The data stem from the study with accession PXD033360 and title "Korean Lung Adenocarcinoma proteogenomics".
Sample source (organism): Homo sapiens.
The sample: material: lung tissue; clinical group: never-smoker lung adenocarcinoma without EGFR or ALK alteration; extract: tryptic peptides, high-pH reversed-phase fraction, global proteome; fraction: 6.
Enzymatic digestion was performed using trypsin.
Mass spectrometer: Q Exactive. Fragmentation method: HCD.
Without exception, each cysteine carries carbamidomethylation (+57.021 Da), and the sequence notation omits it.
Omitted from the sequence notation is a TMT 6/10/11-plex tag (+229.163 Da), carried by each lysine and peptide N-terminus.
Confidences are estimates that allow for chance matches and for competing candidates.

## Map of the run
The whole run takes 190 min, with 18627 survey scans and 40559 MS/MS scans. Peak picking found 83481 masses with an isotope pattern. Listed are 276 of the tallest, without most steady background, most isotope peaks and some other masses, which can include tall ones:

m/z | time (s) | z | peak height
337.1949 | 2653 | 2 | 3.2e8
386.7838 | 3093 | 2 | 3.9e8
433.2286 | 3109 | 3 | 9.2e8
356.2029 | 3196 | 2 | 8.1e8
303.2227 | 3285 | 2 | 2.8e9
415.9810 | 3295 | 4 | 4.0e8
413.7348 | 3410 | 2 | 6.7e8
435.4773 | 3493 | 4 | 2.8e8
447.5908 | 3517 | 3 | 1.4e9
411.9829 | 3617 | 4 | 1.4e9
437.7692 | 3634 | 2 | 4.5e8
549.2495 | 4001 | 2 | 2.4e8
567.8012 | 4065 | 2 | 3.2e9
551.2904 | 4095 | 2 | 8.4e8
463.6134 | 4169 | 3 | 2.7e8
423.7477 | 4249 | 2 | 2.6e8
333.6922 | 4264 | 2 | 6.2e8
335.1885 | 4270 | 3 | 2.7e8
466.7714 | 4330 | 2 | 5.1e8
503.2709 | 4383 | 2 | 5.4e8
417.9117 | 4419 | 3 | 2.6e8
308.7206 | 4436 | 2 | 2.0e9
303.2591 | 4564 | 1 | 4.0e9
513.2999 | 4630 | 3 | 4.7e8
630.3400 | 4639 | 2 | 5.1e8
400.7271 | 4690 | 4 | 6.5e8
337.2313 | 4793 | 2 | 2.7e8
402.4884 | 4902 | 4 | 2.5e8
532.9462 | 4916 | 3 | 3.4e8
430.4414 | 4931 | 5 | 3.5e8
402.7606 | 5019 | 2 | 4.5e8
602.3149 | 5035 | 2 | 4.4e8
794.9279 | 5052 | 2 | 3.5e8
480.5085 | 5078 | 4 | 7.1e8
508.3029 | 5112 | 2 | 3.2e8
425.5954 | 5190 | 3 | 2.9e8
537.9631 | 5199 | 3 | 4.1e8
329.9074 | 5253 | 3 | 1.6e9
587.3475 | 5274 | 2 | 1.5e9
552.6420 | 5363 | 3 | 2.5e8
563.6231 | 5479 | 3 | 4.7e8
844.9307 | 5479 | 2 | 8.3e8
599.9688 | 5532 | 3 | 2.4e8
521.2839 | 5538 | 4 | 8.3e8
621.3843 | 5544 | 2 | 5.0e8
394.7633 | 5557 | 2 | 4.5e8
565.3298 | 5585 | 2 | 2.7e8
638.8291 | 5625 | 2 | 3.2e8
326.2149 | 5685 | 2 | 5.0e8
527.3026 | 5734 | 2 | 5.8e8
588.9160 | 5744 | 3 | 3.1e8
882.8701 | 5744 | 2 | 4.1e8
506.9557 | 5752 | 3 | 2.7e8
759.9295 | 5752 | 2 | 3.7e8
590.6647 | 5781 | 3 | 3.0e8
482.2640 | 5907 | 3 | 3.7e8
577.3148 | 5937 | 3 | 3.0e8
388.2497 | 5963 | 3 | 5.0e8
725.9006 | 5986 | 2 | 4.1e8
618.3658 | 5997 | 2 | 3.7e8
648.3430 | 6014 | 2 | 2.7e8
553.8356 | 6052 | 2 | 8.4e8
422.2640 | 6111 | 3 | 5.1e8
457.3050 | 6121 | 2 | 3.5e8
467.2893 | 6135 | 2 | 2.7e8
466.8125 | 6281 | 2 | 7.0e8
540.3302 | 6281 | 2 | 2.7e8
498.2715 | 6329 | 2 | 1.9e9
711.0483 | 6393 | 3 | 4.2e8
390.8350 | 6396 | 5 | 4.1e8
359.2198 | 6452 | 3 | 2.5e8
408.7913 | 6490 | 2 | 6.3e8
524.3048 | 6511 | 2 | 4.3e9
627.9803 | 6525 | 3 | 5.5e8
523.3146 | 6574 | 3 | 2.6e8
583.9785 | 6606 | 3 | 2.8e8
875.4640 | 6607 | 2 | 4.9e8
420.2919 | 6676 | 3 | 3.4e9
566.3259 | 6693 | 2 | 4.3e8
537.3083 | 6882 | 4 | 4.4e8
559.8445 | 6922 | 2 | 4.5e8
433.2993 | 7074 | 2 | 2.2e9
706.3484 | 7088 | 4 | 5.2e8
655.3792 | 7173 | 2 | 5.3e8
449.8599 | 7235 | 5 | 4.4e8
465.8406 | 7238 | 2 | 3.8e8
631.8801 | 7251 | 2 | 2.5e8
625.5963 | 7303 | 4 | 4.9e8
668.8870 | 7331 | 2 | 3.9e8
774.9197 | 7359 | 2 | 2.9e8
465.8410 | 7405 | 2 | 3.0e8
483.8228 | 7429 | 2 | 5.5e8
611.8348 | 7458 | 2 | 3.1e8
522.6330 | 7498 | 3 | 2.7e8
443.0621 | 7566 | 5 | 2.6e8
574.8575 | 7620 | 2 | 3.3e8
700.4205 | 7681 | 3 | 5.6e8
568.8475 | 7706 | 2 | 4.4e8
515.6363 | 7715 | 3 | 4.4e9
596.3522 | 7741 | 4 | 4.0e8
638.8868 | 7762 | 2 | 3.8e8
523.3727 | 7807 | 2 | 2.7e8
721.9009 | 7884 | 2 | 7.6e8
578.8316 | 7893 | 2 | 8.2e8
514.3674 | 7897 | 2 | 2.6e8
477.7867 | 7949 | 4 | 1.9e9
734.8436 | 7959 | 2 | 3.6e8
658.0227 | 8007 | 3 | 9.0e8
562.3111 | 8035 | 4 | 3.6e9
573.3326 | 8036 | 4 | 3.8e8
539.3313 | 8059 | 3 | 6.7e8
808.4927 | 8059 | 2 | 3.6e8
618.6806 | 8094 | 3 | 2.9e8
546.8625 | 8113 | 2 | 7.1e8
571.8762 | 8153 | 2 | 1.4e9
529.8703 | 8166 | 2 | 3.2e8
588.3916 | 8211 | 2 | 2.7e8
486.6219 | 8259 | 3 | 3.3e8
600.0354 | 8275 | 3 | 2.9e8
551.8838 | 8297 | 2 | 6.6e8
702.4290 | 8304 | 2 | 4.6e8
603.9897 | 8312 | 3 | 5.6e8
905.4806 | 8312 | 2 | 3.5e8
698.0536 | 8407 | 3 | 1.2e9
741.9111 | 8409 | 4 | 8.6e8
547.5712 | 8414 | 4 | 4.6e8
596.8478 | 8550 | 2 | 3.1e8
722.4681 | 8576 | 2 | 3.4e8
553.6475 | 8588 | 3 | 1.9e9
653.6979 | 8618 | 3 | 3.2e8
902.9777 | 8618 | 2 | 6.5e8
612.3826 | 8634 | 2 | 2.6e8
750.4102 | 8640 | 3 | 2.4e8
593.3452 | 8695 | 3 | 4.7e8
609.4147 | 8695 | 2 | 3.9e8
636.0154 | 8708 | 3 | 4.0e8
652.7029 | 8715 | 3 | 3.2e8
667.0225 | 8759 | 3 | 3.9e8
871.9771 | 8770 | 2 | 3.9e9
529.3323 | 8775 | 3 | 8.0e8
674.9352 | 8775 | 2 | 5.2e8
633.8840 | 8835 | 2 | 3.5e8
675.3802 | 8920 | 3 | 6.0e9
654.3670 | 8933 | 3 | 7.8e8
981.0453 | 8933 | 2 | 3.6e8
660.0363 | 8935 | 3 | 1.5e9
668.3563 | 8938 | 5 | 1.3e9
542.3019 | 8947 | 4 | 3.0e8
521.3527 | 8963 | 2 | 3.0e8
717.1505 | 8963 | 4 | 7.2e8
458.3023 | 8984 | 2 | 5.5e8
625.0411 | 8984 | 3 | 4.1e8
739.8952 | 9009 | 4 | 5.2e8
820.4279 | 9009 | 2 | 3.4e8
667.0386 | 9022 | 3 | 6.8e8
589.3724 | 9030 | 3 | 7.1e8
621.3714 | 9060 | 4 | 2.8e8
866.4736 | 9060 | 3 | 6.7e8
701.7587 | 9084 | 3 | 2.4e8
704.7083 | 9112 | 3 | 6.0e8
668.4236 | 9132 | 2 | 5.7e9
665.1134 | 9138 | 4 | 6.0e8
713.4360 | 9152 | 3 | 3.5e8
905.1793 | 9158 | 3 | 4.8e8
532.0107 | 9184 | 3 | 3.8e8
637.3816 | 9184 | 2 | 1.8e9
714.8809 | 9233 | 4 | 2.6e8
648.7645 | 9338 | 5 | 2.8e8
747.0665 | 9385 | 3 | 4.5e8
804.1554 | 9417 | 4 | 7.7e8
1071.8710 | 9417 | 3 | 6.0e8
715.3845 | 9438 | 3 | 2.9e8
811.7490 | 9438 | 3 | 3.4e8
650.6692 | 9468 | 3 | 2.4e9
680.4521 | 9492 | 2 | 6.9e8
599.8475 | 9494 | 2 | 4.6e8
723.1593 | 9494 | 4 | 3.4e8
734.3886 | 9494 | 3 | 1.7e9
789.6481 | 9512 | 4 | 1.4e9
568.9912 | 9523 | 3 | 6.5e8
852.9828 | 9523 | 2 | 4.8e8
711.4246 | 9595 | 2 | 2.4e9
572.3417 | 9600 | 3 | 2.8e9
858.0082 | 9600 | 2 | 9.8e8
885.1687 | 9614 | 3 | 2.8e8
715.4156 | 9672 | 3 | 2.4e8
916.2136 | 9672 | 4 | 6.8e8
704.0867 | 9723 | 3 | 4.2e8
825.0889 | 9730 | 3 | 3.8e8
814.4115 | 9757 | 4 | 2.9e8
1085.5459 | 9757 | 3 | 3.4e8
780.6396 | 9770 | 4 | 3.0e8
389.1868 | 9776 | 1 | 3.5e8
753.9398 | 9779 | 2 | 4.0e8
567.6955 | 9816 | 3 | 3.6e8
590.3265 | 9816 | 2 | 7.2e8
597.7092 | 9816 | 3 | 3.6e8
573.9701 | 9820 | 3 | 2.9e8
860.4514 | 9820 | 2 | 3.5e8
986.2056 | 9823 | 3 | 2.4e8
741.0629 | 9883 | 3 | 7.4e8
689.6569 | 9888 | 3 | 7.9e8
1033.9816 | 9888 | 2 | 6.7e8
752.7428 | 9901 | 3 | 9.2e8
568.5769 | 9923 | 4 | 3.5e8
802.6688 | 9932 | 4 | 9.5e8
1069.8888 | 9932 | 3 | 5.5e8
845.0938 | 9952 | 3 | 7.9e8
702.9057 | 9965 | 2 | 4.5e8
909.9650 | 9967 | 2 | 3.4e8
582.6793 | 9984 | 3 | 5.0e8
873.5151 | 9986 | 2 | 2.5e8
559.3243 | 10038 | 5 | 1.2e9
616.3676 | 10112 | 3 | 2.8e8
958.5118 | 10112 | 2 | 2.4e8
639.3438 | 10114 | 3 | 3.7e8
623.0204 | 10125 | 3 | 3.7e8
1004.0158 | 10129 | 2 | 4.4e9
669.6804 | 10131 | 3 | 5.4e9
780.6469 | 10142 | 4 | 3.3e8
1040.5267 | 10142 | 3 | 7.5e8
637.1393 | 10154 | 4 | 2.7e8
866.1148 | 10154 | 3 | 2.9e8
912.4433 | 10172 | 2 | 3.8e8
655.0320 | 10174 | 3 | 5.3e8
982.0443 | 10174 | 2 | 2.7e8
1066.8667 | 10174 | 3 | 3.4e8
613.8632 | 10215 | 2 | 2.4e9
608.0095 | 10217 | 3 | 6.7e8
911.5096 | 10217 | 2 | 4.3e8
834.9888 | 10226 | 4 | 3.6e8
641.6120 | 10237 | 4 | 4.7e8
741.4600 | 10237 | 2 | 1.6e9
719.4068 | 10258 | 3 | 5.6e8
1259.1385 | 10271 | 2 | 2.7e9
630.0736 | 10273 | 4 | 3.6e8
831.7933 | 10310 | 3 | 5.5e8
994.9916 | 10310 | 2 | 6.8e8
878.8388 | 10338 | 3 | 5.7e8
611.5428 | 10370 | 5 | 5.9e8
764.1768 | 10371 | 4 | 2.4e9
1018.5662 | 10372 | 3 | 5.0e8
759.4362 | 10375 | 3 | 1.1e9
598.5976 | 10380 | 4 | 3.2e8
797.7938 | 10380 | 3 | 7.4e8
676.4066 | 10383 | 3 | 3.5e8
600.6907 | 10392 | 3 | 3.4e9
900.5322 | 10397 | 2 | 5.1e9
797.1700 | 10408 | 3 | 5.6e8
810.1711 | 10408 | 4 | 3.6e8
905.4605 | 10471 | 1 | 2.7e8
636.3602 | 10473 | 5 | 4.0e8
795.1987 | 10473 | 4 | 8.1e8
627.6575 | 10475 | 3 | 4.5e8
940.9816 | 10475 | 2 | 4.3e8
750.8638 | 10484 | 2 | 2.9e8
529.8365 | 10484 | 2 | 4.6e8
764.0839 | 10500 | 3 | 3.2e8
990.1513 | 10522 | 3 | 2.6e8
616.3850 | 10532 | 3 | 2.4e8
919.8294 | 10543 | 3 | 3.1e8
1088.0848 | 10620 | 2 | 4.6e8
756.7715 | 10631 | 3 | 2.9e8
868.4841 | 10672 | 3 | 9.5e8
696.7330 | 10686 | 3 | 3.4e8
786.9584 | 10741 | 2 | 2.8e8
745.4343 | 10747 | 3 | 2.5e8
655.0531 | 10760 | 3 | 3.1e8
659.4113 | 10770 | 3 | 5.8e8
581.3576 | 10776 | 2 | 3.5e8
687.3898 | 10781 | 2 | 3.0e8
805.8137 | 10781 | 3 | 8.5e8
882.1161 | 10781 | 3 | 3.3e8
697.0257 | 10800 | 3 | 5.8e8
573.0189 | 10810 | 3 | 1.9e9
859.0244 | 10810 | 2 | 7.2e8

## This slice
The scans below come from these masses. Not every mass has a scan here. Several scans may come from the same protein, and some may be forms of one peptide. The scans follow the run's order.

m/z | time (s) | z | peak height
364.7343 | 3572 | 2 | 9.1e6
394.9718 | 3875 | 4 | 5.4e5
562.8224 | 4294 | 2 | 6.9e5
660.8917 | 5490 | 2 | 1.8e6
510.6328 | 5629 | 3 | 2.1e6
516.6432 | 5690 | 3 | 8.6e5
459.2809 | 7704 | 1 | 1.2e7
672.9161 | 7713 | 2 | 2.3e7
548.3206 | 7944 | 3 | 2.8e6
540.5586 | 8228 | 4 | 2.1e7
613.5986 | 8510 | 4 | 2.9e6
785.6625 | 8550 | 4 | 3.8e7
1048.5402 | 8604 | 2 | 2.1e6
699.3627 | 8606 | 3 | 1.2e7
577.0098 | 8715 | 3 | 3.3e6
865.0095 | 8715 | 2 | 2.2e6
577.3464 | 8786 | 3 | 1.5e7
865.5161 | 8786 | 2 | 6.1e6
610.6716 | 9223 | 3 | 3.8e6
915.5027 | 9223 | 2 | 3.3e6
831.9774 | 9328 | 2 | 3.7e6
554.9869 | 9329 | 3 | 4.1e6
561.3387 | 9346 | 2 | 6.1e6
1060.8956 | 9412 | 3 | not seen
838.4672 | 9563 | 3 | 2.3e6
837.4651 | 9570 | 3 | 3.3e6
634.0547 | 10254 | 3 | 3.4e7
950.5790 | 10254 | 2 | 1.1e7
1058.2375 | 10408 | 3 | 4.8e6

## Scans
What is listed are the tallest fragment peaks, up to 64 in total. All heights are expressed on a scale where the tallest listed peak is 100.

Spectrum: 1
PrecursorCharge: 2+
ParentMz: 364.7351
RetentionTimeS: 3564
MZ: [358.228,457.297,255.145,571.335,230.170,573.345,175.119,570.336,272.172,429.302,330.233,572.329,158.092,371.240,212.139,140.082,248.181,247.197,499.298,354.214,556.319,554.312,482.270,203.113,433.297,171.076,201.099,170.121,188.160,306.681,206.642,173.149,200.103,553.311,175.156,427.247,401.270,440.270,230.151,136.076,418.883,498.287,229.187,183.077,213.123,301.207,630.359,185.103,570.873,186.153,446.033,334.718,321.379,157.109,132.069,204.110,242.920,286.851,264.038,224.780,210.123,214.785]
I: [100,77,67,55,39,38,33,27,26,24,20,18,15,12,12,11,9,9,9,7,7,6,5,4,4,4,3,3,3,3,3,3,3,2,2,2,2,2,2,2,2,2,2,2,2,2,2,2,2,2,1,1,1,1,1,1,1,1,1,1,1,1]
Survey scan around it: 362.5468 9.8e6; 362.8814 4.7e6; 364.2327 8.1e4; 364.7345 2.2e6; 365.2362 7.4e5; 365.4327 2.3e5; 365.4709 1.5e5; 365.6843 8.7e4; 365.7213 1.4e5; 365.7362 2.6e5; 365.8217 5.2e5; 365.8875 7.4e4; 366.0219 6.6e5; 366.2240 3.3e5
Possible sequences: unknown

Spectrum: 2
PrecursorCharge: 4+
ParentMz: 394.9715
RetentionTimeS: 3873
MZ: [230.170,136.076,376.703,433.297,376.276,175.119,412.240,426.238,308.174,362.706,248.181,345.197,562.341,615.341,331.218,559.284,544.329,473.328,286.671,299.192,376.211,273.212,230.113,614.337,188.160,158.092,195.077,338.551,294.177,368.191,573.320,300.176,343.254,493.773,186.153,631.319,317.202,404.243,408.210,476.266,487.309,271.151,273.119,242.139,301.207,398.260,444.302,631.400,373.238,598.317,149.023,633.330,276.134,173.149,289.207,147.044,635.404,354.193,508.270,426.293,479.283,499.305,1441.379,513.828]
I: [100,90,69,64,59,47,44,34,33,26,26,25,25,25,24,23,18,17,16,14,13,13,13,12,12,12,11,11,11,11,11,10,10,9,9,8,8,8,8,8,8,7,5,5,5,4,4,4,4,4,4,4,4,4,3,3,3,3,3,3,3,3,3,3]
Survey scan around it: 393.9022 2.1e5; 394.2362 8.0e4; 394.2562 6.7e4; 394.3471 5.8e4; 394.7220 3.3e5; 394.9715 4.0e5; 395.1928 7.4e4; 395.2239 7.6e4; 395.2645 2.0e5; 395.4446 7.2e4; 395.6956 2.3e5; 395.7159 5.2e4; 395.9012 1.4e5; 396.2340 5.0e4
Possible sequences:
* DNRHVYEGK with an M+1 precursor: 0.99
Protein: Formin-like protein 2 (FMNL2, Q96PY5)
Peak assignments: 230.170 [whole tag]; 136.076 [imm Y]; 376.703 [b4++]; 433.297 [y2]; 376.276 [y1]; 426.238 [b5++]; 308.174 [b3++]; 345.197 [b1]; 562.341 [y3]; 615.341 [b3]; 544.329 [y3-H2O]; 368.191 [b4-NH3++]; 317.202 [a1]; 408.210 [int. NRH]; 271.151 [int. NR]; 598.317 [b3-NH3]

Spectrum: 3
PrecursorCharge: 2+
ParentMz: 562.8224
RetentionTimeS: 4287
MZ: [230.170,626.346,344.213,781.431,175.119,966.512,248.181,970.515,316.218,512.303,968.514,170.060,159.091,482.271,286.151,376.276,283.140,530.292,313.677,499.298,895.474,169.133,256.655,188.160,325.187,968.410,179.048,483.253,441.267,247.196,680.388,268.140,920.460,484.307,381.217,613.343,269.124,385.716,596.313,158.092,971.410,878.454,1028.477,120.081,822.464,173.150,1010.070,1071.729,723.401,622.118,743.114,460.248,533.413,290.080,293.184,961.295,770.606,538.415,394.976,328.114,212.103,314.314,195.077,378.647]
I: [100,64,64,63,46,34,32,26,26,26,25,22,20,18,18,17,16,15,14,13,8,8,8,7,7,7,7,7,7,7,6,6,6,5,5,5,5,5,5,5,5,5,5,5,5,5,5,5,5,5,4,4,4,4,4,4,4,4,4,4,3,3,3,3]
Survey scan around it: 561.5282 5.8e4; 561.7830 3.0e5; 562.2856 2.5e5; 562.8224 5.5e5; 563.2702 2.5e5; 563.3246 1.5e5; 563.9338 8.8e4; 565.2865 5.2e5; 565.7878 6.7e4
Possible sequences:
* NPANPVQR: 0.99
Protein: Haptoglobin (HP, P00738) (or a close relative)
Peak assignments: 230.170 [whole tag]; 626.346 [b4]; 344.213 [b1]; 781.431 [y7]; 175.119 [y1]; 316.218 [a1]; 512.303 [b3]; 482.271 [y4-NH3]; 286.151 [y2-NH3]; 283.140 [int. PAN]; 499.298 [y4]; 325.187 [int. PVQ]; 441.267 [b2]; 484.307 [a3]; 613.343 [y5]; 596.313 [y5-NH3]; 158.092 [y1-NH3]; 822.464 [b6]; 723.401 [b5]; 212.103 [int. NP]

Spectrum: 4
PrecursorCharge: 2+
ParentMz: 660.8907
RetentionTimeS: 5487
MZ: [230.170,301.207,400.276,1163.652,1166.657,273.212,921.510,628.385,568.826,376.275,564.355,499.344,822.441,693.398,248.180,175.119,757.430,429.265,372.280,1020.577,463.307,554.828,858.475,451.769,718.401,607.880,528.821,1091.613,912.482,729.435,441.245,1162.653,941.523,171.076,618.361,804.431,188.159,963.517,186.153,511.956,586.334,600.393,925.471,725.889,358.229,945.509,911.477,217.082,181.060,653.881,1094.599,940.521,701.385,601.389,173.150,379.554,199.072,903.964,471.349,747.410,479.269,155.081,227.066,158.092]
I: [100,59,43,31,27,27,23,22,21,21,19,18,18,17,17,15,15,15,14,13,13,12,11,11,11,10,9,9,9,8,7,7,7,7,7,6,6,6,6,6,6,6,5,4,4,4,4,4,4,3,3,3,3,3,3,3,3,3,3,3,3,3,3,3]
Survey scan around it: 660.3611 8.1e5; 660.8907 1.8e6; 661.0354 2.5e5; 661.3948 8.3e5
Possible sequences:
* AVVEETSK: 0.99
Protein: E3 ubiquitin-protein ligase MYCBP2 (MYCBP2, O75592)
Peak assignments: 230.170 [whole tag]; 301.207 [b1]; 400.276 [b2]; 273.212 [a1]; 921.510 [y6]; 628.385 [b4]; 376.275 [y1]; 564.355 [y3]; 499.344 [b3]; 822.441 [y5]; 693.398 [y4]; 757.430 [b5]; 372.280 [a2]; 1020.577 [y7]; 463.307 [y2]; 858.475 [b6]; 729.435 [a5]; 804.431 [y5-H2O]; 600.393 [a4]; 945.509 [b7]; 471.349 [a3]

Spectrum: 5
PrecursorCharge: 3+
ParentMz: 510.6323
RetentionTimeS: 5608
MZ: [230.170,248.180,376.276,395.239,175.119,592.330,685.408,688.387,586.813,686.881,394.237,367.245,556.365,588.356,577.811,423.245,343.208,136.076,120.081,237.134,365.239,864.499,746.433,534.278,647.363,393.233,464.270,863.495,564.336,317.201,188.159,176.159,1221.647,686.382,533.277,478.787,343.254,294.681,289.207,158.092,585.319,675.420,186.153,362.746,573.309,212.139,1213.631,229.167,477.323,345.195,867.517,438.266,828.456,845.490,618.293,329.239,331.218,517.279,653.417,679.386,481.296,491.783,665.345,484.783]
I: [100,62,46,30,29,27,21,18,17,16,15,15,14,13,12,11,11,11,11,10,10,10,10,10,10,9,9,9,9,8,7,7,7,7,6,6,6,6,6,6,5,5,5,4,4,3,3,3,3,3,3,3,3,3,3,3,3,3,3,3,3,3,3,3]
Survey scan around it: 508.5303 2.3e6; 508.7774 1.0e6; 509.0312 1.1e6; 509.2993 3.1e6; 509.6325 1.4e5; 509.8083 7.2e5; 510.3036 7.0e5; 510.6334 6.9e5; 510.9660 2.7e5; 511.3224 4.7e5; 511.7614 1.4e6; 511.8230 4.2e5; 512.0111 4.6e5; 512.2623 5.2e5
Possible sequences:
* SFQPRPPDK: 0.99
Protein: Cytochrome c oxidase assembly protein COX19 (COX19, Q49B96)
Peak assignments: 230.170 [whole tag]; 376.276 [y1]; 592.330 [b3]; 685.408 [y4]; 588.356 [y3]; 577.811 [b8++]; 423.245 [b5++]; 343.208 [y4++]; 120.081 [imm F]; 464.270 [b2]; 564.336 [a3]; 317.201 [b1]; 294.681 [y3++]; 289.207 [a1]; 828.456 [b5-NH3]; 845.490 [b5]

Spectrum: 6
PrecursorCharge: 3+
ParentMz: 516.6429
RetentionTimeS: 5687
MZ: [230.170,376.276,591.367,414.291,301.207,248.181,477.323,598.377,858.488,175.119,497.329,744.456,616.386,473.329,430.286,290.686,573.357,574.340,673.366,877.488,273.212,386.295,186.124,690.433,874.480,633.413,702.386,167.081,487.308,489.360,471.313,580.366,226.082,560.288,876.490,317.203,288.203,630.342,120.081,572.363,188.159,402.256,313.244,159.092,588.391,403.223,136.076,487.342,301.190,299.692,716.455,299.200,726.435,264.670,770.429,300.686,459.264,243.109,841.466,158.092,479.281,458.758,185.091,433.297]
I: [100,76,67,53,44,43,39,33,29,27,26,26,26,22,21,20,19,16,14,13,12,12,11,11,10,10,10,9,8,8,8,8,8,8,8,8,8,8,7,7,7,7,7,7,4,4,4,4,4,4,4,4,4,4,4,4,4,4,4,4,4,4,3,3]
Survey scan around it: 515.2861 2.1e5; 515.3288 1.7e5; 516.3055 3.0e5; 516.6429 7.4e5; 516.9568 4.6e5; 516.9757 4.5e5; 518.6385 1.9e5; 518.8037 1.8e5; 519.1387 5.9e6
Possible sequences:
* AITTQNVNTK: 0.99
Protein: Mothers against decapentaplegic homolog 3 (SMAD3, P84022)
Peak assignments: 230.170 [whole tag]; 376.276 [y1]; 591.367 [y3]; 414.291 [b2]; 301.207 [b1]; 477.323 [y2]; 598.377 [b4-H2O]; 858.488 [b6]; 497.329 [b3-H2O]; 616.386 [b4]; 573.357 [y3-H2O]; 574.340 [y3-NH3]; 273.212 [a1]; 386.295 [a2]; 690.433 [y4]; 588.391 [a4]; 487.342 [a3]; 726.435 [b5-H2O]; 243.109 [int. QN]; 841.466 [b6-NH3]

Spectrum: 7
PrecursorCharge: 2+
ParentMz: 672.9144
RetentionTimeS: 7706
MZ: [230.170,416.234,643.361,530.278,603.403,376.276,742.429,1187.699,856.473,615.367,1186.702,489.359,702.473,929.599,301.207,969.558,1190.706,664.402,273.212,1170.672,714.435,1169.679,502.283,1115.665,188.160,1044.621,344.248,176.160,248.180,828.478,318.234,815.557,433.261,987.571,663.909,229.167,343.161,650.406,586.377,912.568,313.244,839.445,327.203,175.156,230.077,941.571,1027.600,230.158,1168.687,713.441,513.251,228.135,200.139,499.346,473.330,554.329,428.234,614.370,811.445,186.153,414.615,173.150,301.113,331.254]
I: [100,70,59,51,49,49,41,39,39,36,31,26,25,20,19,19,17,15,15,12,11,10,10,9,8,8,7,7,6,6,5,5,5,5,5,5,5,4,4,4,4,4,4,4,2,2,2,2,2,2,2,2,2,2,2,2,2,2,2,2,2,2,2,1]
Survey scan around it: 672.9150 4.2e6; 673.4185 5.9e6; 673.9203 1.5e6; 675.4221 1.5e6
Possible sequences:
* ADNLVNLK: 0.99
Protein: Integrin alpha-2 (ITGA2, P17301)
Peak assignments: 230.170 [whole tag]; 416.234 [b2]; 643.361 [b4]; 530.278 [b3]; 603.403 [y3]; 376.276 [y1]; 742.429 [b5]; 856.473 [b6]; 615.367 [a4]; 489.359 [y2]; 702.473 [y4]; 929.599 [y6]; 301.207 [b1]; 969.558 [b7]; 664.402 [precursor-NH3++]; 273.212 [a1]; 714.435 [a5]; 502.283 [a3]; 1044.621 [y7]; 828.478 [a6]; 815.557 [y5]; 663.909 [precursor-H2O++]; 343.161 [int. DNL]; 586.377 [y3-NH3]; 912.568 [y6-NH3]; 839.445 [b6-NH3]; 327.203 [int. NLV]; 230.077 [int. DN]; 1027.600 [y7-NH3]; 513.251 [b3-NH3]; 228.135 [int. NL]; 200.139 [int. NL-CO]

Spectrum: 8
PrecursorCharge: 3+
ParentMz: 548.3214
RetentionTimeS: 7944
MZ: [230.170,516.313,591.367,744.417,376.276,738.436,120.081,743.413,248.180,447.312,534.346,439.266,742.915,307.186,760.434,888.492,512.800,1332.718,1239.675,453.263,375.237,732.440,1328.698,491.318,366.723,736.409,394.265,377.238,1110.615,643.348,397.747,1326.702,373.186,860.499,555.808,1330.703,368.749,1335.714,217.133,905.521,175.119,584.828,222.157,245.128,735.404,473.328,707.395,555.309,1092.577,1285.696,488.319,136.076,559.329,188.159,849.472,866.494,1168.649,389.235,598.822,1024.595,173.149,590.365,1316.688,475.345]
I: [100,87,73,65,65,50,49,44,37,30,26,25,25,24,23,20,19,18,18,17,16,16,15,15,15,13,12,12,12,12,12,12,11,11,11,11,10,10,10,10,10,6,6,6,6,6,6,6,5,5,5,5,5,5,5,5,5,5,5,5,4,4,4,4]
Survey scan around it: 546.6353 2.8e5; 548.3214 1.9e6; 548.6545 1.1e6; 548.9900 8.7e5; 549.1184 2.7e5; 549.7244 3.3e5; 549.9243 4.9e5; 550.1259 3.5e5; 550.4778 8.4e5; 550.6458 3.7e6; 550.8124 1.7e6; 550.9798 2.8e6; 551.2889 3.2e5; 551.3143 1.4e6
Possible sequences:
* FRPFQFGSAK: 0.99
Protein: Galactose-3-O-sulfotransferase 4 (GAL3ST4, Q96RP7)
Peak assignments: 230.170 [whole tag]; 516.313 [b2-NH3]; 591.367 [y4]; 376.276 [y1]; 738.436 [y5]; 120.081 [imm F]; 447.312 [y2]; 534.346 [y3]; 307.186 [b3-NH3++]; 760.434 [b4-NH3]; 888.492 [b5-NH3]; 453.263 [b5++]; 377.238 [b1]; 1110.615 [y8]; 373.186 [int. PFQ]; 555.808 [y8++]; 217.133 [int. PF-CO]; 905.521 [b5]; 245.128 [int. PF]; 555.309 [b7++]; 1092.577 [b7-NH3]; 849.472 [y6-NH3]; 866.494 [y6]; 389.235 [b4++]; 598.822 [b8++]

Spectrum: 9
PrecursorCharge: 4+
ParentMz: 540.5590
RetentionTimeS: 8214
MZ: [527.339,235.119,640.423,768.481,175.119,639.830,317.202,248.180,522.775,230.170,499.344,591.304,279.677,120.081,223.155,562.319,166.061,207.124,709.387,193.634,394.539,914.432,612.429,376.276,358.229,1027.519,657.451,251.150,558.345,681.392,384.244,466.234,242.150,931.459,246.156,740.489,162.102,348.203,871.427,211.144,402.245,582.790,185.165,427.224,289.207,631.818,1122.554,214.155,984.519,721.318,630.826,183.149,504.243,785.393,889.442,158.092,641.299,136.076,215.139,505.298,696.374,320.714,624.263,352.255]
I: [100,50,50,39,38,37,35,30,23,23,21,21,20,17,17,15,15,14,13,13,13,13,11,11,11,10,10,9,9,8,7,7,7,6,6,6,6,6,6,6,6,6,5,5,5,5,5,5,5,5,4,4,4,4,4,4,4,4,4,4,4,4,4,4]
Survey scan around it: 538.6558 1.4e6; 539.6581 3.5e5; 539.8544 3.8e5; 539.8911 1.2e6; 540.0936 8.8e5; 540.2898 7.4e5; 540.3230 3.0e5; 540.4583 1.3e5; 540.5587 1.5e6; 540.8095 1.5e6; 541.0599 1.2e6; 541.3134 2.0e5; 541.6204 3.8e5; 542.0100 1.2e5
Possible sequences:
* SPLLQLPHIEEDNLRR: 0.99
Protein: Translocation protein SEC63 homolog (SEC63, Q9UGP8)
Peak assignments: 527.339 [b3]; 235.119 [int. PH]; 640.423 [b4]; 768.481 [b5]; 175.119 [y1]; 639.830 [y10++]; 317.202 [b1]; 522.775 [y8++]; 230.170 [whole tag]; 499.344 [a3]; 591.304 [y9++]; 279.677 [y4++]; 223.155 [int. HI-CO]; 207.124 [int. PH-CO]; 394.539 [y9+++]; 914.432 [y7-NH3]; 612.429 [a4]; 1027.519 [y8-NH3]; 251.150 [int. HI]; 558.345 [y4]; 466.234 [y7++]; 242.150 [int. LQ]; 931.459 [y7]; 740.489 [a5]; 348.203 [int. LPH]; 211.144 [int. PL]; 582.790 [y9-NH3++]; 289.207 [a1]; 214.155 [int. LQ-CO]; 721.318 [int. PHIEED]; 630.826 [y10-H2O++]; 183.149 [int. PL-CO]; 785.393 [y6-NH3]; 158.092 [y1-NH3]; 696.374 [y11++]

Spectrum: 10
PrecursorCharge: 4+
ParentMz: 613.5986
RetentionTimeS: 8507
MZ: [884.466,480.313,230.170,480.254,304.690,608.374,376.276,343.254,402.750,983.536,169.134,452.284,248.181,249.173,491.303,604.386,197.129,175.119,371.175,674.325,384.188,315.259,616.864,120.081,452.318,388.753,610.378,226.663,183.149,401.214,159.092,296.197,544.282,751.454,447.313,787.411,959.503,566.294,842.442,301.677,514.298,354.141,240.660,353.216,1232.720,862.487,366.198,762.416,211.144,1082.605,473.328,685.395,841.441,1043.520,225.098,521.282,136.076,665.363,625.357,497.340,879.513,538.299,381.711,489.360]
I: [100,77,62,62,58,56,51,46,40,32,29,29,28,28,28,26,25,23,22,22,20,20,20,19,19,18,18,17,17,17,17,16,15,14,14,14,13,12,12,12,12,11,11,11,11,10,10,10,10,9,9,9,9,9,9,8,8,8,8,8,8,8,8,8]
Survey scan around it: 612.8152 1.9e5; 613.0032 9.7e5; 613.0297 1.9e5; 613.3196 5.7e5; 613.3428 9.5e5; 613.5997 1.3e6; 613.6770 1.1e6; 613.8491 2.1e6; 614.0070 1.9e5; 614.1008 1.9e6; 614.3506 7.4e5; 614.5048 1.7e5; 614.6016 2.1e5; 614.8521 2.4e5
Possible sequences:
* LHQPVVLTDHVVPLCLPER: 0.99
Protein: Coagulation factor VII (F7, P08709)
Peak assignments: 884.466 [y7]; 480.313 [b2]; 230.170 [whole tag]; 304.690 [b3++]; 608.374 [b3]; 343.254 [b1]; 402.750 [b5++]; 983.536 [y8]; 169.134 [int. PV-CO]; 452.284 [b6++]; 197.129 [int. PV]; 175.119 [y1]; 371.175 [int. PLC]; 674.325 [y5]; 384.188 [y3-NH3]; 315.259 [a1]; 616.864 [b9++]; 452.318 [a2]; 183.149 [int. PL-CO]; 401.214 [y3]; 296.197 [int. PVV]; 787.411 [y6]; 514.298 [y4]; 354.141 [int. TDH]; 240.660 [b2++]; 353.216 [b4++]; 1232.720 [b9]; 211.144 [int. PL]; 1082.605 [y9]; 685.395 [b10++]; 625.357 [int. PVVLTD]
Probable second peptide in the scan: TRDELDQFLDK, 3+, precursor 613.34. Ions: 376.276 [y1]; 491.303 [y2]; 604.386 [y3]; 751.454 [y4]; 879.513 [y5]; 959.503 [b6]

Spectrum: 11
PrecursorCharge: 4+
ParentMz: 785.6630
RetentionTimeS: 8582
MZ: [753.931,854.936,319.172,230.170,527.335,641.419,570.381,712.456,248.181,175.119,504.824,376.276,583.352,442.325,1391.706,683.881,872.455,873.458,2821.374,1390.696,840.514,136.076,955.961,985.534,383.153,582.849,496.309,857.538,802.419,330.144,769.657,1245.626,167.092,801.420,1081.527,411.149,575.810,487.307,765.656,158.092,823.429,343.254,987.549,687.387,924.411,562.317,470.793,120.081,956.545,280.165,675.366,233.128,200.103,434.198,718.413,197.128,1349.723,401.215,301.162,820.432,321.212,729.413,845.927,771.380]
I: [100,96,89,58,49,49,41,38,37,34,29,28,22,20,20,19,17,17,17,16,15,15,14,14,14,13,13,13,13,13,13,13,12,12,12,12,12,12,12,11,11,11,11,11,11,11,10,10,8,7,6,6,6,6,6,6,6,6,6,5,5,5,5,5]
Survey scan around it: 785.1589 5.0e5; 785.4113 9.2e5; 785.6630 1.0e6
Possible sequences: unassigned

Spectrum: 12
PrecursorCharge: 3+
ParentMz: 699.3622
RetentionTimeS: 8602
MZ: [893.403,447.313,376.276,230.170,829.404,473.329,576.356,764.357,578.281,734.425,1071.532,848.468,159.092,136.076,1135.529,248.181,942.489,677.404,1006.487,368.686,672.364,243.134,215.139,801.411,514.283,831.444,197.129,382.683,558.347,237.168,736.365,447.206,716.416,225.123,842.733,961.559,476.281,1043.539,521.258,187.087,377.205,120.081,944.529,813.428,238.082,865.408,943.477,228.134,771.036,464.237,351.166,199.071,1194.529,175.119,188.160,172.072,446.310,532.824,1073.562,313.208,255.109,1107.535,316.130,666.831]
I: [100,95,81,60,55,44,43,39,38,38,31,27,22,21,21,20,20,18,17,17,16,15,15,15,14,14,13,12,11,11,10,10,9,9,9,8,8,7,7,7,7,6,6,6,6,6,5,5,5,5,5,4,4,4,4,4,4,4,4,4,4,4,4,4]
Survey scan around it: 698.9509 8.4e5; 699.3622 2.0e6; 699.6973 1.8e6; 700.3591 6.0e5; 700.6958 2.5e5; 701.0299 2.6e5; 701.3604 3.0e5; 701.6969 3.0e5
Possible sequences:
* M[Oxidation]SGGWELELNGTEAK: 0.99
Protein: Complement component 1 Q subcomponent-binding protein, mitochondrial (C1QBP, Q07021)
Peak assignments: 893.403 [b6]; 447.313 [y2]; 376.276 [y1]; 230.170 [whole tag]; 829.404 [b6-CH4SO]; 576.356 [y3]; 764.357 [b5]; 578.281 [b4]; 734.425 [y5]; 1071.532 [b8-CH4SO]; 848.468 [y6]; 159.092 [imm W]; 1135.529 [b8]; 942.489 [b7-CH4SO]; 677.404 [y4]; 1006.487 [b7]; 243.134 [int. EL]; 215.139 [int. EL-CO]; 514.283 [b4-CH4SO]; 831.444 [y6-NH3]; 558.347 [y3-H2O]; 736.365 [a5]; 716.416 [y5-H2O]; 225.123 [int. EL-H2O]; 961.559 [y7]; 521.258 [b3]; 377.205 [b1]; 944.529 [y7-NH3]; 865.408 [a6]; 228.134 [int. LN]; 464.237 [b2]; 172.072 [int. NG]; 1073.562 [y8-NH3]; 1107.535 [a8]; 316.130 [int. WE]

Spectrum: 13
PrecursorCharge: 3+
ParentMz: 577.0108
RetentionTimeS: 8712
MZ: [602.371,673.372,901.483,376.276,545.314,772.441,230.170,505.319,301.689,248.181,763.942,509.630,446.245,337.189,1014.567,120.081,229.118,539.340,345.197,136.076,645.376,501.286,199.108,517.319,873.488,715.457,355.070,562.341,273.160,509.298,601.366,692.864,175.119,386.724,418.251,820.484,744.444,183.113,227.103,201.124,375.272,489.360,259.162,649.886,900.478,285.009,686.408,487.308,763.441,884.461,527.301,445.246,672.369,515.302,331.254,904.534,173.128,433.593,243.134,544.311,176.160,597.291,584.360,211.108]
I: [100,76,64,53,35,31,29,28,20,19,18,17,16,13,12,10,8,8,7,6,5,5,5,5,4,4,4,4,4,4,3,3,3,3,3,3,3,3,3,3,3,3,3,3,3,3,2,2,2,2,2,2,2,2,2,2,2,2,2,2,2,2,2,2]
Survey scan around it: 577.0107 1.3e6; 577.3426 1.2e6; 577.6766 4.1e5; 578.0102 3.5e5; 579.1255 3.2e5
Possible sequences:
* DTVQVELIPEK: 0.99
Protein: Sorting nexin-8 (SNX8, Q9Y5X2)
Peak assignments: 602.371 [y3]; 673.372 [b4]; 901.483 [b6]; 376.276 [y1]; 545.314 [b3]; 772.441 [b5]; 230.170 [whole tag]; 505.319 [y2]; 301.689 [y3++]; 446.245 [b2]; 1014.567 [b7]; 229.118 [int. VE]; 345.197 [b1]; 645.376 [a4]; 199.108 [int. PE-CO]; 517.319 [a3]; 873.488 [a6]; 715.457 [y4]; 418.251 [a2]; 744.444 [a5]; 183.113 [int. TV-H2O]; 227.103 [int. PE]; 201.124 [int. TV]; 487.308 [y2-H2O]; 884.461 [b6-NH3]; 527.301 [b3-H2O]; 173.128 [int. TV-CO]; 243.134 [int. EL]; 584.360 [y3-H2O]; 211.108 [int. VE-H2O]

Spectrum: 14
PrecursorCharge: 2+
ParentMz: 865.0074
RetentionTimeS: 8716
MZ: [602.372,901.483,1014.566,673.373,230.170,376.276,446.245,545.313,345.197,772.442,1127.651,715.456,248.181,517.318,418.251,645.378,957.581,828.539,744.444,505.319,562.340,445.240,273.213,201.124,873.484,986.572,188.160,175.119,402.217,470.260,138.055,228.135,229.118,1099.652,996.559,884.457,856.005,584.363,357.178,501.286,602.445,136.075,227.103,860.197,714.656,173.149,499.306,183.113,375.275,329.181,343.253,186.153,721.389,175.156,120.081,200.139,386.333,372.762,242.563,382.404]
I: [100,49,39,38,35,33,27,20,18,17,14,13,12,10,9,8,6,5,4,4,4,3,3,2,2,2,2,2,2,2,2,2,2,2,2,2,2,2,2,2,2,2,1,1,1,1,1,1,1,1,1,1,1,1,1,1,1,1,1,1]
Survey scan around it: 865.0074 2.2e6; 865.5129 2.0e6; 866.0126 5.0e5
The same neutral mass as scan 13, at another charge and at about the same time. Recurring here: that scan's b4, b5, b6, b7, y1, y2, y3 and y4.
Possible sequences:
* DTVQVELIPEK: 0.99
Protein: Sorting nexin-8 (SNX8, Q9Y5X2)
Peak assignments: 602.372 [y3]; 901.483 [b6]; 1014.566 [b7]; 673.373 [b4]; 230.170 [whole tag]; 376.276 [y1]; 446.245 [b2]; 545.313 [b3]; 345.197 [b1]; 772.442 [b5]; 1127.651 [b8]; 715.456 [y4]; 517.318 [a3]; 418.251 [a2]; 645.378 [a4]; 957.581 [y6]; 828.539 [y5]; 744.444 [a5]; 505.319 [y2]; 201.124 [int. TV]; 873.484 [a6]; 986.572 [a7]; 470.260 [int. QVEL]; 228.135 [int. VQ]; 229.118 [int. VE]; 1099.652 [a8]; 996.559 [b7-H2O]; 884.457 [b6-NH3]; 856.005 [precursor-H2O++]; 584.363 [y3-H2O]; 357.178 [int. QVE]; 227.103 [int. PE]; 183.113 [int. TV-H2O]; 329.181 [int. TVQ]; 200.139 [int. VQ-CO]

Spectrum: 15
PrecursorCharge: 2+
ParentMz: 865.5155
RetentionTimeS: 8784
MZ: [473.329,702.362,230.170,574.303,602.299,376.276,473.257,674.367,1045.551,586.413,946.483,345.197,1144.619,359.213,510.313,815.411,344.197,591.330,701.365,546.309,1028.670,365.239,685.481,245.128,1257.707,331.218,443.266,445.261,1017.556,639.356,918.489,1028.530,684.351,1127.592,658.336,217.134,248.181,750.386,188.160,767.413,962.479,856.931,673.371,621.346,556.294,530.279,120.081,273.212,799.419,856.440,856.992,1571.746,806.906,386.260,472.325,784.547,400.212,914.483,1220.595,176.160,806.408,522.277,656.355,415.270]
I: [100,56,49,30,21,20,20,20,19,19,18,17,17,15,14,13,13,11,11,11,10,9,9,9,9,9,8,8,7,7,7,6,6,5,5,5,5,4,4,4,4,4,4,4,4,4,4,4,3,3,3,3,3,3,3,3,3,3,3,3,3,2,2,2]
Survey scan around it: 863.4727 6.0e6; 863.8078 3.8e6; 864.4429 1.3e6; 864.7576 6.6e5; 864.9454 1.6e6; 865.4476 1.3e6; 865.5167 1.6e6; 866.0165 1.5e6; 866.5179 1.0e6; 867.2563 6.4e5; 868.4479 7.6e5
Possible sequences:
* ENTQPFVVLPK: 0.99
Protein: Protein Niban 1 (NIBAN1, Q9BZQ8)
Peak assignments: 473.329 [y2]; 702.362 [b4]; 230.170 [whole tag]; 574.303 [b3]; 376.276 [y1]; 473.257 [b2]; 674.367 [a4]; 1045.551 [b7]; 586.413 [y3]; 946.483 [b6]; 1144.619 [b8]; 359.213 [b1]; 344.197 [int. PFV]; 546.309 [a3]; 1028.670 [y7]; 685.481 [y4]; 245.128 [int. PF]; 1257.707 [b9]; 331.218 [a1]; 443.266 [int. PFVV]; 445.261 [a2]; 1017.556 [a7]; 918.489 [a6]; 1028.530 [b7-NH3]; 684.351 [b4-H2O]; 1127.592 [b8-NH3]; 217.134 [int. PF-CO]; 556.294 [b3-H2O]; 120.081 [imm F]; 799.419 [b5]; 784.547 [y5]

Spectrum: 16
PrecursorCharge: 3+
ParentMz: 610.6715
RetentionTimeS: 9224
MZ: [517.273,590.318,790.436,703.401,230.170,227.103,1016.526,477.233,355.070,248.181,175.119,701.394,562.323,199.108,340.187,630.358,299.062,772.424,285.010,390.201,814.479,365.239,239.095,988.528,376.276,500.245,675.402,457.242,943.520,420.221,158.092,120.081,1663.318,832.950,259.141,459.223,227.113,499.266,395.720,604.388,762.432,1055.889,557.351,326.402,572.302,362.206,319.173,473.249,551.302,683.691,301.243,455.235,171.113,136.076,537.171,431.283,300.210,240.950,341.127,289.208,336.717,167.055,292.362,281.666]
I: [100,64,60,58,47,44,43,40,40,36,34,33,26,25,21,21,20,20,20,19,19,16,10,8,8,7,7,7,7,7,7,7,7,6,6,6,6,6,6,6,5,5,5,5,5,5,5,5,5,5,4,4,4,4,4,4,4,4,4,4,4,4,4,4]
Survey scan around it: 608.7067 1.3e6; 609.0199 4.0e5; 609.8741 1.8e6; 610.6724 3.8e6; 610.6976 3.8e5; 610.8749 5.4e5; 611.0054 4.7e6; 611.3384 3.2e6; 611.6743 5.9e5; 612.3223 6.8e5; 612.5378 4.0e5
Possible sequences:
* CSILSPELALPTGSR: 0.99
Protein: E3 ubiquitin-protein ligase MYCBP2 (MYCBP2, O75592)
Peak assignments: 517.273 [y5]; 590.318 [b3]; 790.436 [b5]; 703.401 [b4]; 230.170 [whole tag]; 227.103 [int. PE]; 1016.526 [b7]; 477.233 [b2]; 175.119 [y1]; 701.394 [y7]; 562.323 [a3]; 199.108 [int. PT]; 340.187 [int. PEL]; 630.358 [y6]; 772.424 [b5-H2O]; 390.201 [b1]; 814.479 [y8]; 988.528 [a7]; 500.245 [y5-NH3]; 675.402 [a4]; 943.520 [y9]; 420.221 [y4]; 158.092 [y1-NH3]; 259.141 [y5++]; 459.223 [b2-H2O]; 499.266 [y5-H2O]; 572.302 [b3-H2O]; 362.206 [a1]; 319.173 [y3]; 171.113 [int. PT-CO]

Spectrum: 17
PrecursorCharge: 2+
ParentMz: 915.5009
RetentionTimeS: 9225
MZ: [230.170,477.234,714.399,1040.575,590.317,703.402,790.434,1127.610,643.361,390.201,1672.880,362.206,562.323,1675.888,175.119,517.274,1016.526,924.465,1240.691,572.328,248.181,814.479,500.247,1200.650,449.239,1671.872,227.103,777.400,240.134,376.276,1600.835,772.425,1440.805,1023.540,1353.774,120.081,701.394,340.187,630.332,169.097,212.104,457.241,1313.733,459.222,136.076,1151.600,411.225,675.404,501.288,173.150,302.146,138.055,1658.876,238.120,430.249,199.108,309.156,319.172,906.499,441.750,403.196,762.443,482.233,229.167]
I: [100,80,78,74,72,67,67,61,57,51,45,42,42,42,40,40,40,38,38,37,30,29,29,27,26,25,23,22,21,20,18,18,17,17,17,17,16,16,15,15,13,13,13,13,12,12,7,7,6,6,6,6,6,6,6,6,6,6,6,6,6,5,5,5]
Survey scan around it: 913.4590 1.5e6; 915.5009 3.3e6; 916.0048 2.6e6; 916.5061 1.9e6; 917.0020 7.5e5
The same neutral mass as scan 16, at another charge and at about the same time. The peaks in common include scan 16's b4, b5, b7, y1, y3, y5, y7 and y8.
Possible sequences:
* CSILSPELALPTGSR: 0.99
Protein: E3 ubiquitin-protein ligase MYCBP2 (MYCBP2, O75592)
Peak assignments: 230.170 [whole tag]; 477.234 [b2]; 1040.575 [y10]; 590.317 [b3]; 703.402 [b4]; 790.434 [b5]; 1127.610 [y11]; 390.201 [b1]; 362.206 [a1]; 562.323 [a3]; 175.119 [y1]; 517.274 [y5]; 1016.526 [b7]; 1240.691 [y12]; 814.479 [y8]; 500.247 [y5-NH3]; 1200.650 [b9]; 449.239 [a2]; 227.103 [int. PE]; 772.425 [b5-H2O]; 1440.805 [y14]; 1023.540 [y10-NH3]; 1353.774 [y13]; 701.394 [y7]; 340.187 [int. PEL]; 1313.733 [b10]; 459.222 [b2-H2O]; 411.225 [int. PELA]; 675.404 [a4]; 302.146 [y3-NH3]; 199.108 [int. PT]; 319.172 [y3]; 906.499 [precursor-H2O++]; 403.196 [y4-NH3]; 762.443 [a5]

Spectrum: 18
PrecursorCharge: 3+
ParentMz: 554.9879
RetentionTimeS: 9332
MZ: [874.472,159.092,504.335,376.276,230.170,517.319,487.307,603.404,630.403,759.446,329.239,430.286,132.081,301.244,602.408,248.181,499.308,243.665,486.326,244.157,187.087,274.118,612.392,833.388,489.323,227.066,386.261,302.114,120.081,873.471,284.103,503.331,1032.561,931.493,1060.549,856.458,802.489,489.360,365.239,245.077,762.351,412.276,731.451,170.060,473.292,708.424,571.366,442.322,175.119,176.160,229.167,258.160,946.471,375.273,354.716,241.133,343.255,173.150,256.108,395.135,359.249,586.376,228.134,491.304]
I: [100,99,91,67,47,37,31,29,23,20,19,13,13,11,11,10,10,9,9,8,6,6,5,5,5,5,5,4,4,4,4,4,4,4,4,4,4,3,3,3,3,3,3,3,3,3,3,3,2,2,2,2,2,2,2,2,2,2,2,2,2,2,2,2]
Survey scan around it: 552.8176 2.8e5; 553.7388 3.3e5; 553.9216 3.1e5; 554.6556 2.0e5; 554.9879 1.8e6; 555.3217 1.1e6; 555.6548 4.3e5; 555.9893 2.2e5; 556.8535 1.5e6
Possible sequences:
* VTSIQ[Deamidated]DWVQK: 0.99
Protein: Haptoglobin (HP, P00738)
Peak assignments: 874.472 [b6]; 159.092 [imm W]; 504.335 [y2]; 376.276 [y1]; 230.170 [whole tag]; 517.319 [b3]; 487.307 [y2-NH3]; 603.404 [y3]; 630.403 [b4]; 759.446 [b5]; 329.239 [b1]; 430.286 [b2]; 301.244 [a1]; 602.408 [a4]; 499.308 [b3-H2O]; 486.326 [y2-H2O]; 244.157 [y2-NH3++]; 274.118 [int. DW-CO]; 612.392 [b4-H2O]; 489.323 [a3]; 302.114 [int. DW]; 1032.561 [a7]; 1060.549 [b7]; 856.458 [b6-H2O]; 245.077 [int. Q[Deamidated]D]; 412.276 [b2-H2O]; 731.451 [a5]; 359.249 [y1-NH3]; 586.376 [y3-NH3]; 228.134 [int. VQ]

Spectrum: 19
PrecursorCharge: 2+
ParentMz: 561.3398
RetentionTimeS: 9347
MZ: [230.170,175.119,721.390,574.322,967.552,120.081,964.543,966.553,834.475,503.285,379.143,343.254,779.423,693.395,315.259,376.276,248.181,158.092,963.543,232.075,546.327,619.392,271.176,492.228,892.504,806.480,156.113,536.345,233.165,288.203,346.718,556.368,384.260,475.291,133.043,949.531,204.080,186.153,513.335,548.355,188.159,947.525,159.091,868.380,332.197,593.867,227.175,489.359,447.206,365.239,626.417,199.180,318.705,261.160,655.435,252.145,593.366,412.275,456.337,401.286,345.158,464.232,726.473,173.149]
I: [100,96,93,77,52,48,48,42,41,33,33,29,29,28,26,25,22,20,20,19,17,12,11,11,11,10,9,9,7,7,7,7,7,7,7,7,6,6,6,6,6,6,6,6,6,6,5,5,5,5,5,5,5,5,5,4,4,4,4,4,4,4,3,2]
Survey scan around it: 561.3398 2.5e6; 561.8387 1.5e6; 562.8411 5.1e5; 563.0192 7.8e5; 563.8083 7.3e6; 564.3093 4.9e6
Possible sequences:
* ICAFLLR: 0.99
Protein: Actin filament-associated protein 1 (AFAP1, Q8N556) (or a close relative)
Peak assignments: 230.170 [whole tag]; 175.119 [y1]; 721.390 [b4]; 574.322 [b3]; 120.081 [imm F]; 834.475 [b5]; 503.285 [b2]; 379.143 [int. CAF]; 343.254 [b1]; 779.423 [y6]; 693.395 [a4]; 315.259 [a1]; 158.092 [y1-NH3]; 232.075 [int. CA]; 546.327 [a3]; 619.392 [y5]; 271.176 [y2-NH3]; 492.228 [int. CAFL]; 806.480 [a5]; 233.165 [int. FL-CO]; 288.203 [y2]; 384.260 [y3-NH3]; 475.291 [a2]; 133.043 [imm C(cam)]; 204.080 [int. CA-CO]; 548.355 [y4]; 332.197 [int. AFL]; 227.175 [int. LL]; 199.180 [int. LL-CO]; 261.160 [int. FL]; 401.286 [y3]

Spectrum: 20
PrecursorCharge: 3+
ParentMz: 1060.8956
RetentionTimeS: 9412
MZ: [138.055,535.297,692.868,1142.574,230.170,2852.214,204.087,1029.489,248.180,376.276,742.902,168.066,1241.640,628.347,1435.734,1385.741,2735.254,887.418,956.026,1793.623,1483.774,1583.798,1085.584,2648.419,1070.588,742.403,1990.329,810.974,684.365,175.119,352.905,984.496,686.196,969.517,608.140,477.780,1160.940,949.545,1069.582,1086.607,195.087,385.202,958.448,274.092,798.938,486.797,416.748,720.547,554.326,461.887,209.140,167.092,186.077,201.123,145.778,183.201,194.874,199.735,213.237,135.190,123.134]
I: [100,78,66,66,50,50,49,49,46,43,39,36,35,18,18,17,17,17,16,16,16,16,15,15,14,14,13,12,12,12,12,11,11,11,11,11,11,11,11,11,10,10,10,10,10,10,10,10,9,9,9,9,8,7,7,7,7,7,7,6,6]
Possible sequences:
* RATVAPEDVSEVIFGHVLAAGCGQNPVR with an M+2 precursor: 0.90
Protein: Acetyl-CoA acetyltransferase, cytosolic (ACAT2, Q9BWD1)
Peak assignments: 535.297 [b8++]; 692.868 [b11++]; 1142.574 [y11]; 230.170 [whole tag]; 1029.489 [y10]; 742.902 [b12++ isotope]; 1241.640 [y12]; 628.347 [b10++]; 1435.734 [y14]; 887.418 [y8]; 1070.588 [b8 isotope]; 742.403 [b12++]; 175.119 [y1]; 969.517 [b16++]; 477.780 [b7++]; 1069.582 [b8]; 958.448 [y9]; 798.938 [b13++]

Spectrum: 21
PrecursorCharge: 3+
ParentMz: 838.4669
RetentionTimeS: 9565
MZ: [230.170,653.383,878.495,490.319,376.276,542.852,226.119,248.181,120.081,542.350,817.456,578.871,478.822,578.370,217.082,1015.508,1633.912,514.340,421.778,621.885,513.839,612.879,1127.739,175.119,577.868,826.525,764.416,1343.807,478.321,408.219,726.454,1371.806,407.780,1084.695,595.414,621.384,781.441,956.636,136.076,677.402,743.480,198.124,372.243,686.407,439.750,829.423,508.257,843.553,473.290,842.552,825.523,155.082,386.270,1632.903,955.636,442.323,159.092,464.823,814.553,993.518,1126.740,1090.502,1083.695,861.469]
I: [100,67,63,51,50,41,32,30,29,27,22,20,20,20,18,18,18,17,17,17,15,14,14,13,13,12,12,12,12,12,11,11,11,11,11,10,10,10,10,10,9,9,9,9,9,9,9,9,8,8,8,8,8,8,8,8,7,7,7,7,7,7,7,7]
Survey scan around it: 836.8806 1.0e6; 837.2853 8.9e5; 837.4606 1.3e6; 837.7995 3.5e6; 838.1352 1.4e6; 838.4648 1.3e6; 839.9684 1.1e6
Possible sequences:
* RLIMVLAGASEFDPQYNK with an M+3 precursor: 0.99
Protein: Translocation protein SEC63 homolog (SEC63, Q9UGP8)
Peak assignments: 230.170 [whole tag]; 653.383 [y3]; 878.495 [y5]; 490.319 [y2]; 376.276 [y1]; 542.852 [b8++ isotope]; 226.119 [int. PQ]; 120.081 [imm F]; 542.350 [b8++]; 578.871 [b9++ 2nd isotope]; 478.822 [b6++ isotope]; 578.370 [b9++ isotope]; 217.082 [int. SE]; 1633.912 [b13 isotope]; 514.340 [b7++ isotope]; 421.778 [b5++]; 621.885 [b10++ isotope]; 513.839 [b7++]; 577.868 [b9++]; 826.525 [b5-NH3 isotope]; 764.416 [y4-NH3]; 478.321 [b6++]; 726.454 [b4-NH3]; 1084.695 [b8 isotope]; 595.414 [b3-NH3]; 621.384 [b10++]; 781.441 [y4]; 956.636 [b6 isotope]; 136.076 [imm Y]; 743.480 [b4]; 198.124 [int. PQ-CO]; 372.243 [b4++]; 439.750 [y5++]; 843.553 [b5 isotope]; 473.290 [y2-NH3]; 842.552 [b5]; 825.523 [b5-NH3]; 386.270 [b1]; 1632.903 [b13]; 955.636 [b6]; 814.553 [a5]; 993.518 [y6]; 1083.695 [b8]; 861.469 [y5-NH3]

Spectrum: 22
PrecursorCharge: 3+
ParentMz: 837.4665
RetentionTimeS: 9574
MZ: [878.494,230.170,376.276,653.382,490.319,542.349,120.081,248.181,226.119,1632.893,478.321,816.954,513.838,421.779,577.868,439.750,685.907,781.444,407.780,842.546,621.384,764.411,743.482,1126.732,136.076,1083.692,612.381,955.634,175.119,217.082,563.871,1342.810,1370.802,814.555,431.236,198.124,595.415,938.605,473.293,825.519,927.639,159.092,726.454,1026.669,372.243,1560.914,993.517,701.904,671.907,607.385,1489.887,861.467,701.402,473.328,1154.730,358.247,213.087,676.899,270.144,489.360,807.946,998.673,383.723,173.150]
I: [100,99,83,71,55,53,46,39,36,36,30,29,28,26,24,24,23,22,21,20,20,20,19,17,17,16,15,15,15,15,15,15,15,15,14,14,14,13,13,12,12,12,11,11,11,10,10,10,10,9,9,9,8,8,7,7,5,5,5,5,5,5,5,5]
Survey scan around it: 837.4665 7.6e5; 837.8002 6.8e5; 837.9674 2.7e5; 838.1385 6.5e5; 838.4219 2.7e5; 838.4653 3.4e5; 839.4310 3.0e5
Possible sequences:
* RLIMVLAGASEFDPQYNK: 0.99
Protein: Translocation protein SEC63 homolog (SEC63, Q9UGP8)
Peak assignments: 878.494 [y5]; 230.170 [whole tag]; 376.276 [y1]; 653.382 [y3]; 490.319 [y2]; 542.349 [b8++]; 120.081 [imm F]; 226.119 [int. PQ]; 1632.893 [b13]; 478.321 [b6++]; 816.954 [b13++]; 513.838 [b7++]; 421.779 [b5++]; 577.868 [b9++]; 439.750 [y5++]; 685.907 [b11++]; 781.444 [y4]; 842.546 [b5]; 621.384 [b10++]; 764.411 [y4-NH3]; 743.482 [b4]; 1126.732 [a9]; 136.076 [imm Y]; 1083.692 [b8]; 612.381 [b10-H2O++]; 955.634 [b6]; 217.082 [int. SE]; 1342.810 [a11]; 1370.802 [b11]; 814.555 [a5]; 431.236 [y5-NH3++]; 198.124 [int. PQ-CO]; 595.415 [b3-NH3]; 938.605 [b6-NH3]; 473.293 [y2-NH3]; 825.519 [b5-NH3]; 927.639 [a6]; 726.454 [b4-NH3]; 1026.669 [b7]; 372.243 [b4++]; 993.517 [y6]; 861.467 [y5-NH3]; 1154.730 [b9]; 213.087 [int. DP]; 676.899 [b11-H2O++]; 807.946 [b13-H2O++]; 998.673 [a7]

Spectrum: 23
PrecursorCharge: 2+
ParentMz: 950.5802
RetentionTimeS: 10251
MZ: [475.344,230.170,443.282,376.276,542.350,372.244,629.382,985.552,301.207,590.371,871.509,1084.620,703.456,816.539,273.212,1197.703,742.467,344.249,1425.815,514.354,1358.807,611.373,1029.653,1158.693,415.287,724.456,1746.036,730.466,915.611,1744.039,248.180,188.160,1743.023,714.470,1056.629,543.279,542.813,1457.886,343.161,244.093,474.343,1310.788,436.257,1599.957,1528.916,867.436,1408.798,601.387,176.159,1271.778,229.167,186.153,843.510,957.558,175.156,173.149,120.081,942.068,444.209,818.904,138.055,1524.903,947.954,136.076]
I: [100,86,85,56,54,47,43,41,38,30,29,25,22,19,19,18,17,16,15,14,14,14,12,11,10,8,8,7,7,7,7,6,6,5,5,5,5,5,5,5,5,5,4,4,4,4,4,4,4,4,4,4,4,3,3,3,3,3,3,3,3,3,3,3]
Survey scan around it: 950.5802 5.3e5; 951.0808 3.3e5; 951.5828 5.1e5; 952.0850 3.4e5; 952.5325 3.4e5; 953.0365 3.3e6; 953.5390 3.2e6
Possible sequences:
* AAAVSLENVLLDVK: 0.99
Protein: Formin-like protein 2 (FMNL2, Q96PY5) (or a close relative)
Peak assignments: 475.344 [y2]; 230.170 [whole tag]; 443.282 [b3]; 376.276 [y1]; 542.350 [b4]; 372.244 [b2]; 629.382 [b5]; 985.552 [b8]; 301.207 [b1]; 590.371 [y3]; 871.509 [b7]; 1084.620 [b9]; 703.456 [y4]; 816.539 [y5]; 273.212 [a1]; 1197.703 [b10]; 742.467 [b6]; 344.249 [a2]; 1425.815 [b12]; 514.354 [a4]; 1358.807 [y10]; 611.373 [b5-H2O]; 1029.653 [y7]; 1158.693 [y8]; 415.287 [a3]; 724.456 [b6-H2O]; 915.611 [y6]; 714.470 [a6]; 1056.629 [a9]; 1457.886 [y11]; 343.161 [int. ENV]; 244.093 [int. EN]; 1310.788 [b11]; 1599.957 [y13]; 1528.916 [y12]; 1408.798 [b12-NH3]; 601.387 [a5]; 1271.778 [y9]; 843.510 [a7]; 957.558 [a8]; 942.068 [precursor-NH3++]; 444.209 [int. SLEN]

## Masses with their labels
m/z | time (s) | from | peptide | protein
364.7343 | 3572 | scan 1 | unlabelled | -
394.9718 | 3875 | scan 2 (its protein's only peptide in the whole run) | DNRHVYEGK with an M+1 precursor | FMNL2 (rests on one peptide)
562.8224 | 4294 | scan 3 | NPANPVQR | HP (or a close relative)
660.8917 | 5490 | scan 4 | AVVEETSK | MYCBP2
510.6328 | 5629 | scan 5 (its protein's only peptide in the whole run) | SFQPRPPDK | COX19 (rests on one peptide)
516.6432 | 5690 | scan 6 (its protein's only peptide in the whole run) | AITTQNVNTK | SMAD3 (rests on one peptide)
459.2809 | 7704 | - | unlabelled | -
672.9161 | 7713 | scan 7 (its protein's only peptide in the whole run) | ADNLVNLK | ITGA2 (rests on one peptide)
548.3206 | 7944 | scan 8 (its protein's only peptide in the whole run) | FRPFQFGSAK | GAL3ST4 (rests on one peptide)
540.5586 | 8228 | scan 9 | SPLLQLPHIEEDNLRR | SEC63
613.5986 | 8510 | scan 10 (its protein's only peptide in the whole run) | LHQPVVLTDHVVPLCLPER | F7 (rests on one peptide)
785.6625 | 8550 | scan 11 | unlabelled | -
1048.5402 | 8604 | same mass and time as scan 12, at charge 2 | M[Oxidation]SGGWELELNGTEAK | C1QBP
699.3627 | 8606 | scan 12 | M[Oxidation]SGGWELELNGTEAK | C1QBP
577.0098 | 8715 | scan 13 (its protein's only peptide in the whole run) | DTVQVELIPEK | SNX8 (rests on one peptide)
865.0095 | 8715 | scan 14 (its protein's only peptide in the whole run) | DTVQVELIPEK | SNX8 (rests on one peptide)
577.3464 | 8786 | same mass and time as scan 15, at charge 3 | ENTQPFVVLPK | NIBAN1
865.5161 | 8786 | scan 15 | ENTQPFVVLPK | NIBAN1
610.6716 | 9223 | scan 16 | CSILSPELALPTGSR | MYCBP2
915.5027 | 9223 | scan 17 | CSILSPELALPTGSR | MYCBP2
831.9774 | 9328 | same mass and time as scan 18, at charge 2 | VTSIQ[Deamidated]DWVQK | HP
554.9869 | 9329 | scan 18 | VTSIQ[Deamidated]DWVQK | HP
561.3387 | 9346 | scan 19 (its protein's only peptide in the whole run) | ICAFLLR | AFAP1 (or a close relative) (rests on one peptide)
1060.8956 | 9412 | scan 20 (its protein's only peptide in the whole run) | RATVAPEDVSEVIFGHVLAAGCGQNPVR with an M+2 precursor | ACAT2 (rests on one peptide)
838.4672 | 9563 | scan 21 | RLIMVLAGASEFDPQYNK with an M+3 precursor | SEC63
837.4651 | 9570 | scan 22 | RLIMVLAGASEFDPQYNK | SEC63
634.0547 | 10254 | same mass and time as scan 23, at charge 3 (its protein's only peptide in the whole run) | AAAVSLENVLLDVK | FMNL2 (or a close relative) (rests on one peptide)
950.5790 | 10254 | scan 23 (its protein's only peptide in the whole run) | AAAVSLENVLLDVK | FMNL2 (or a close relative) (rests on one peptide)
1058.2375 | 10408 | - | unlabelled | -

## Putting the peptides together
- Scans 2 and 23: 2 peptides of Formin-like protein 2 (FMNL2, Q96PY5). These scans cover residues 891-904 and 1039-1047 of its 1086 residues. 1 of the peptides could also come from a close relative.
- Scans 3 and 18: 2 peptides of Haptoglobin (HP, P00738). These scans cover residues 154-161 and 392-401 of its 406 residues. 1 of the peptides could also come from a close relative.
- Scans 4, 16 and 17: 2 peptides of E3 ubiquitin-protein ligase MYCBP2 (MYCBP2, O75592). These scans cover residues 1169-1183 and 1486-1493 of its 4678 residues.
- Scans 9, 21 and 22: 2 peptides of Translocation protein SEC63 homolog (SEC63, Q9UGP8). These scans cover residues 245-262 and 382-397 of its 760 residues.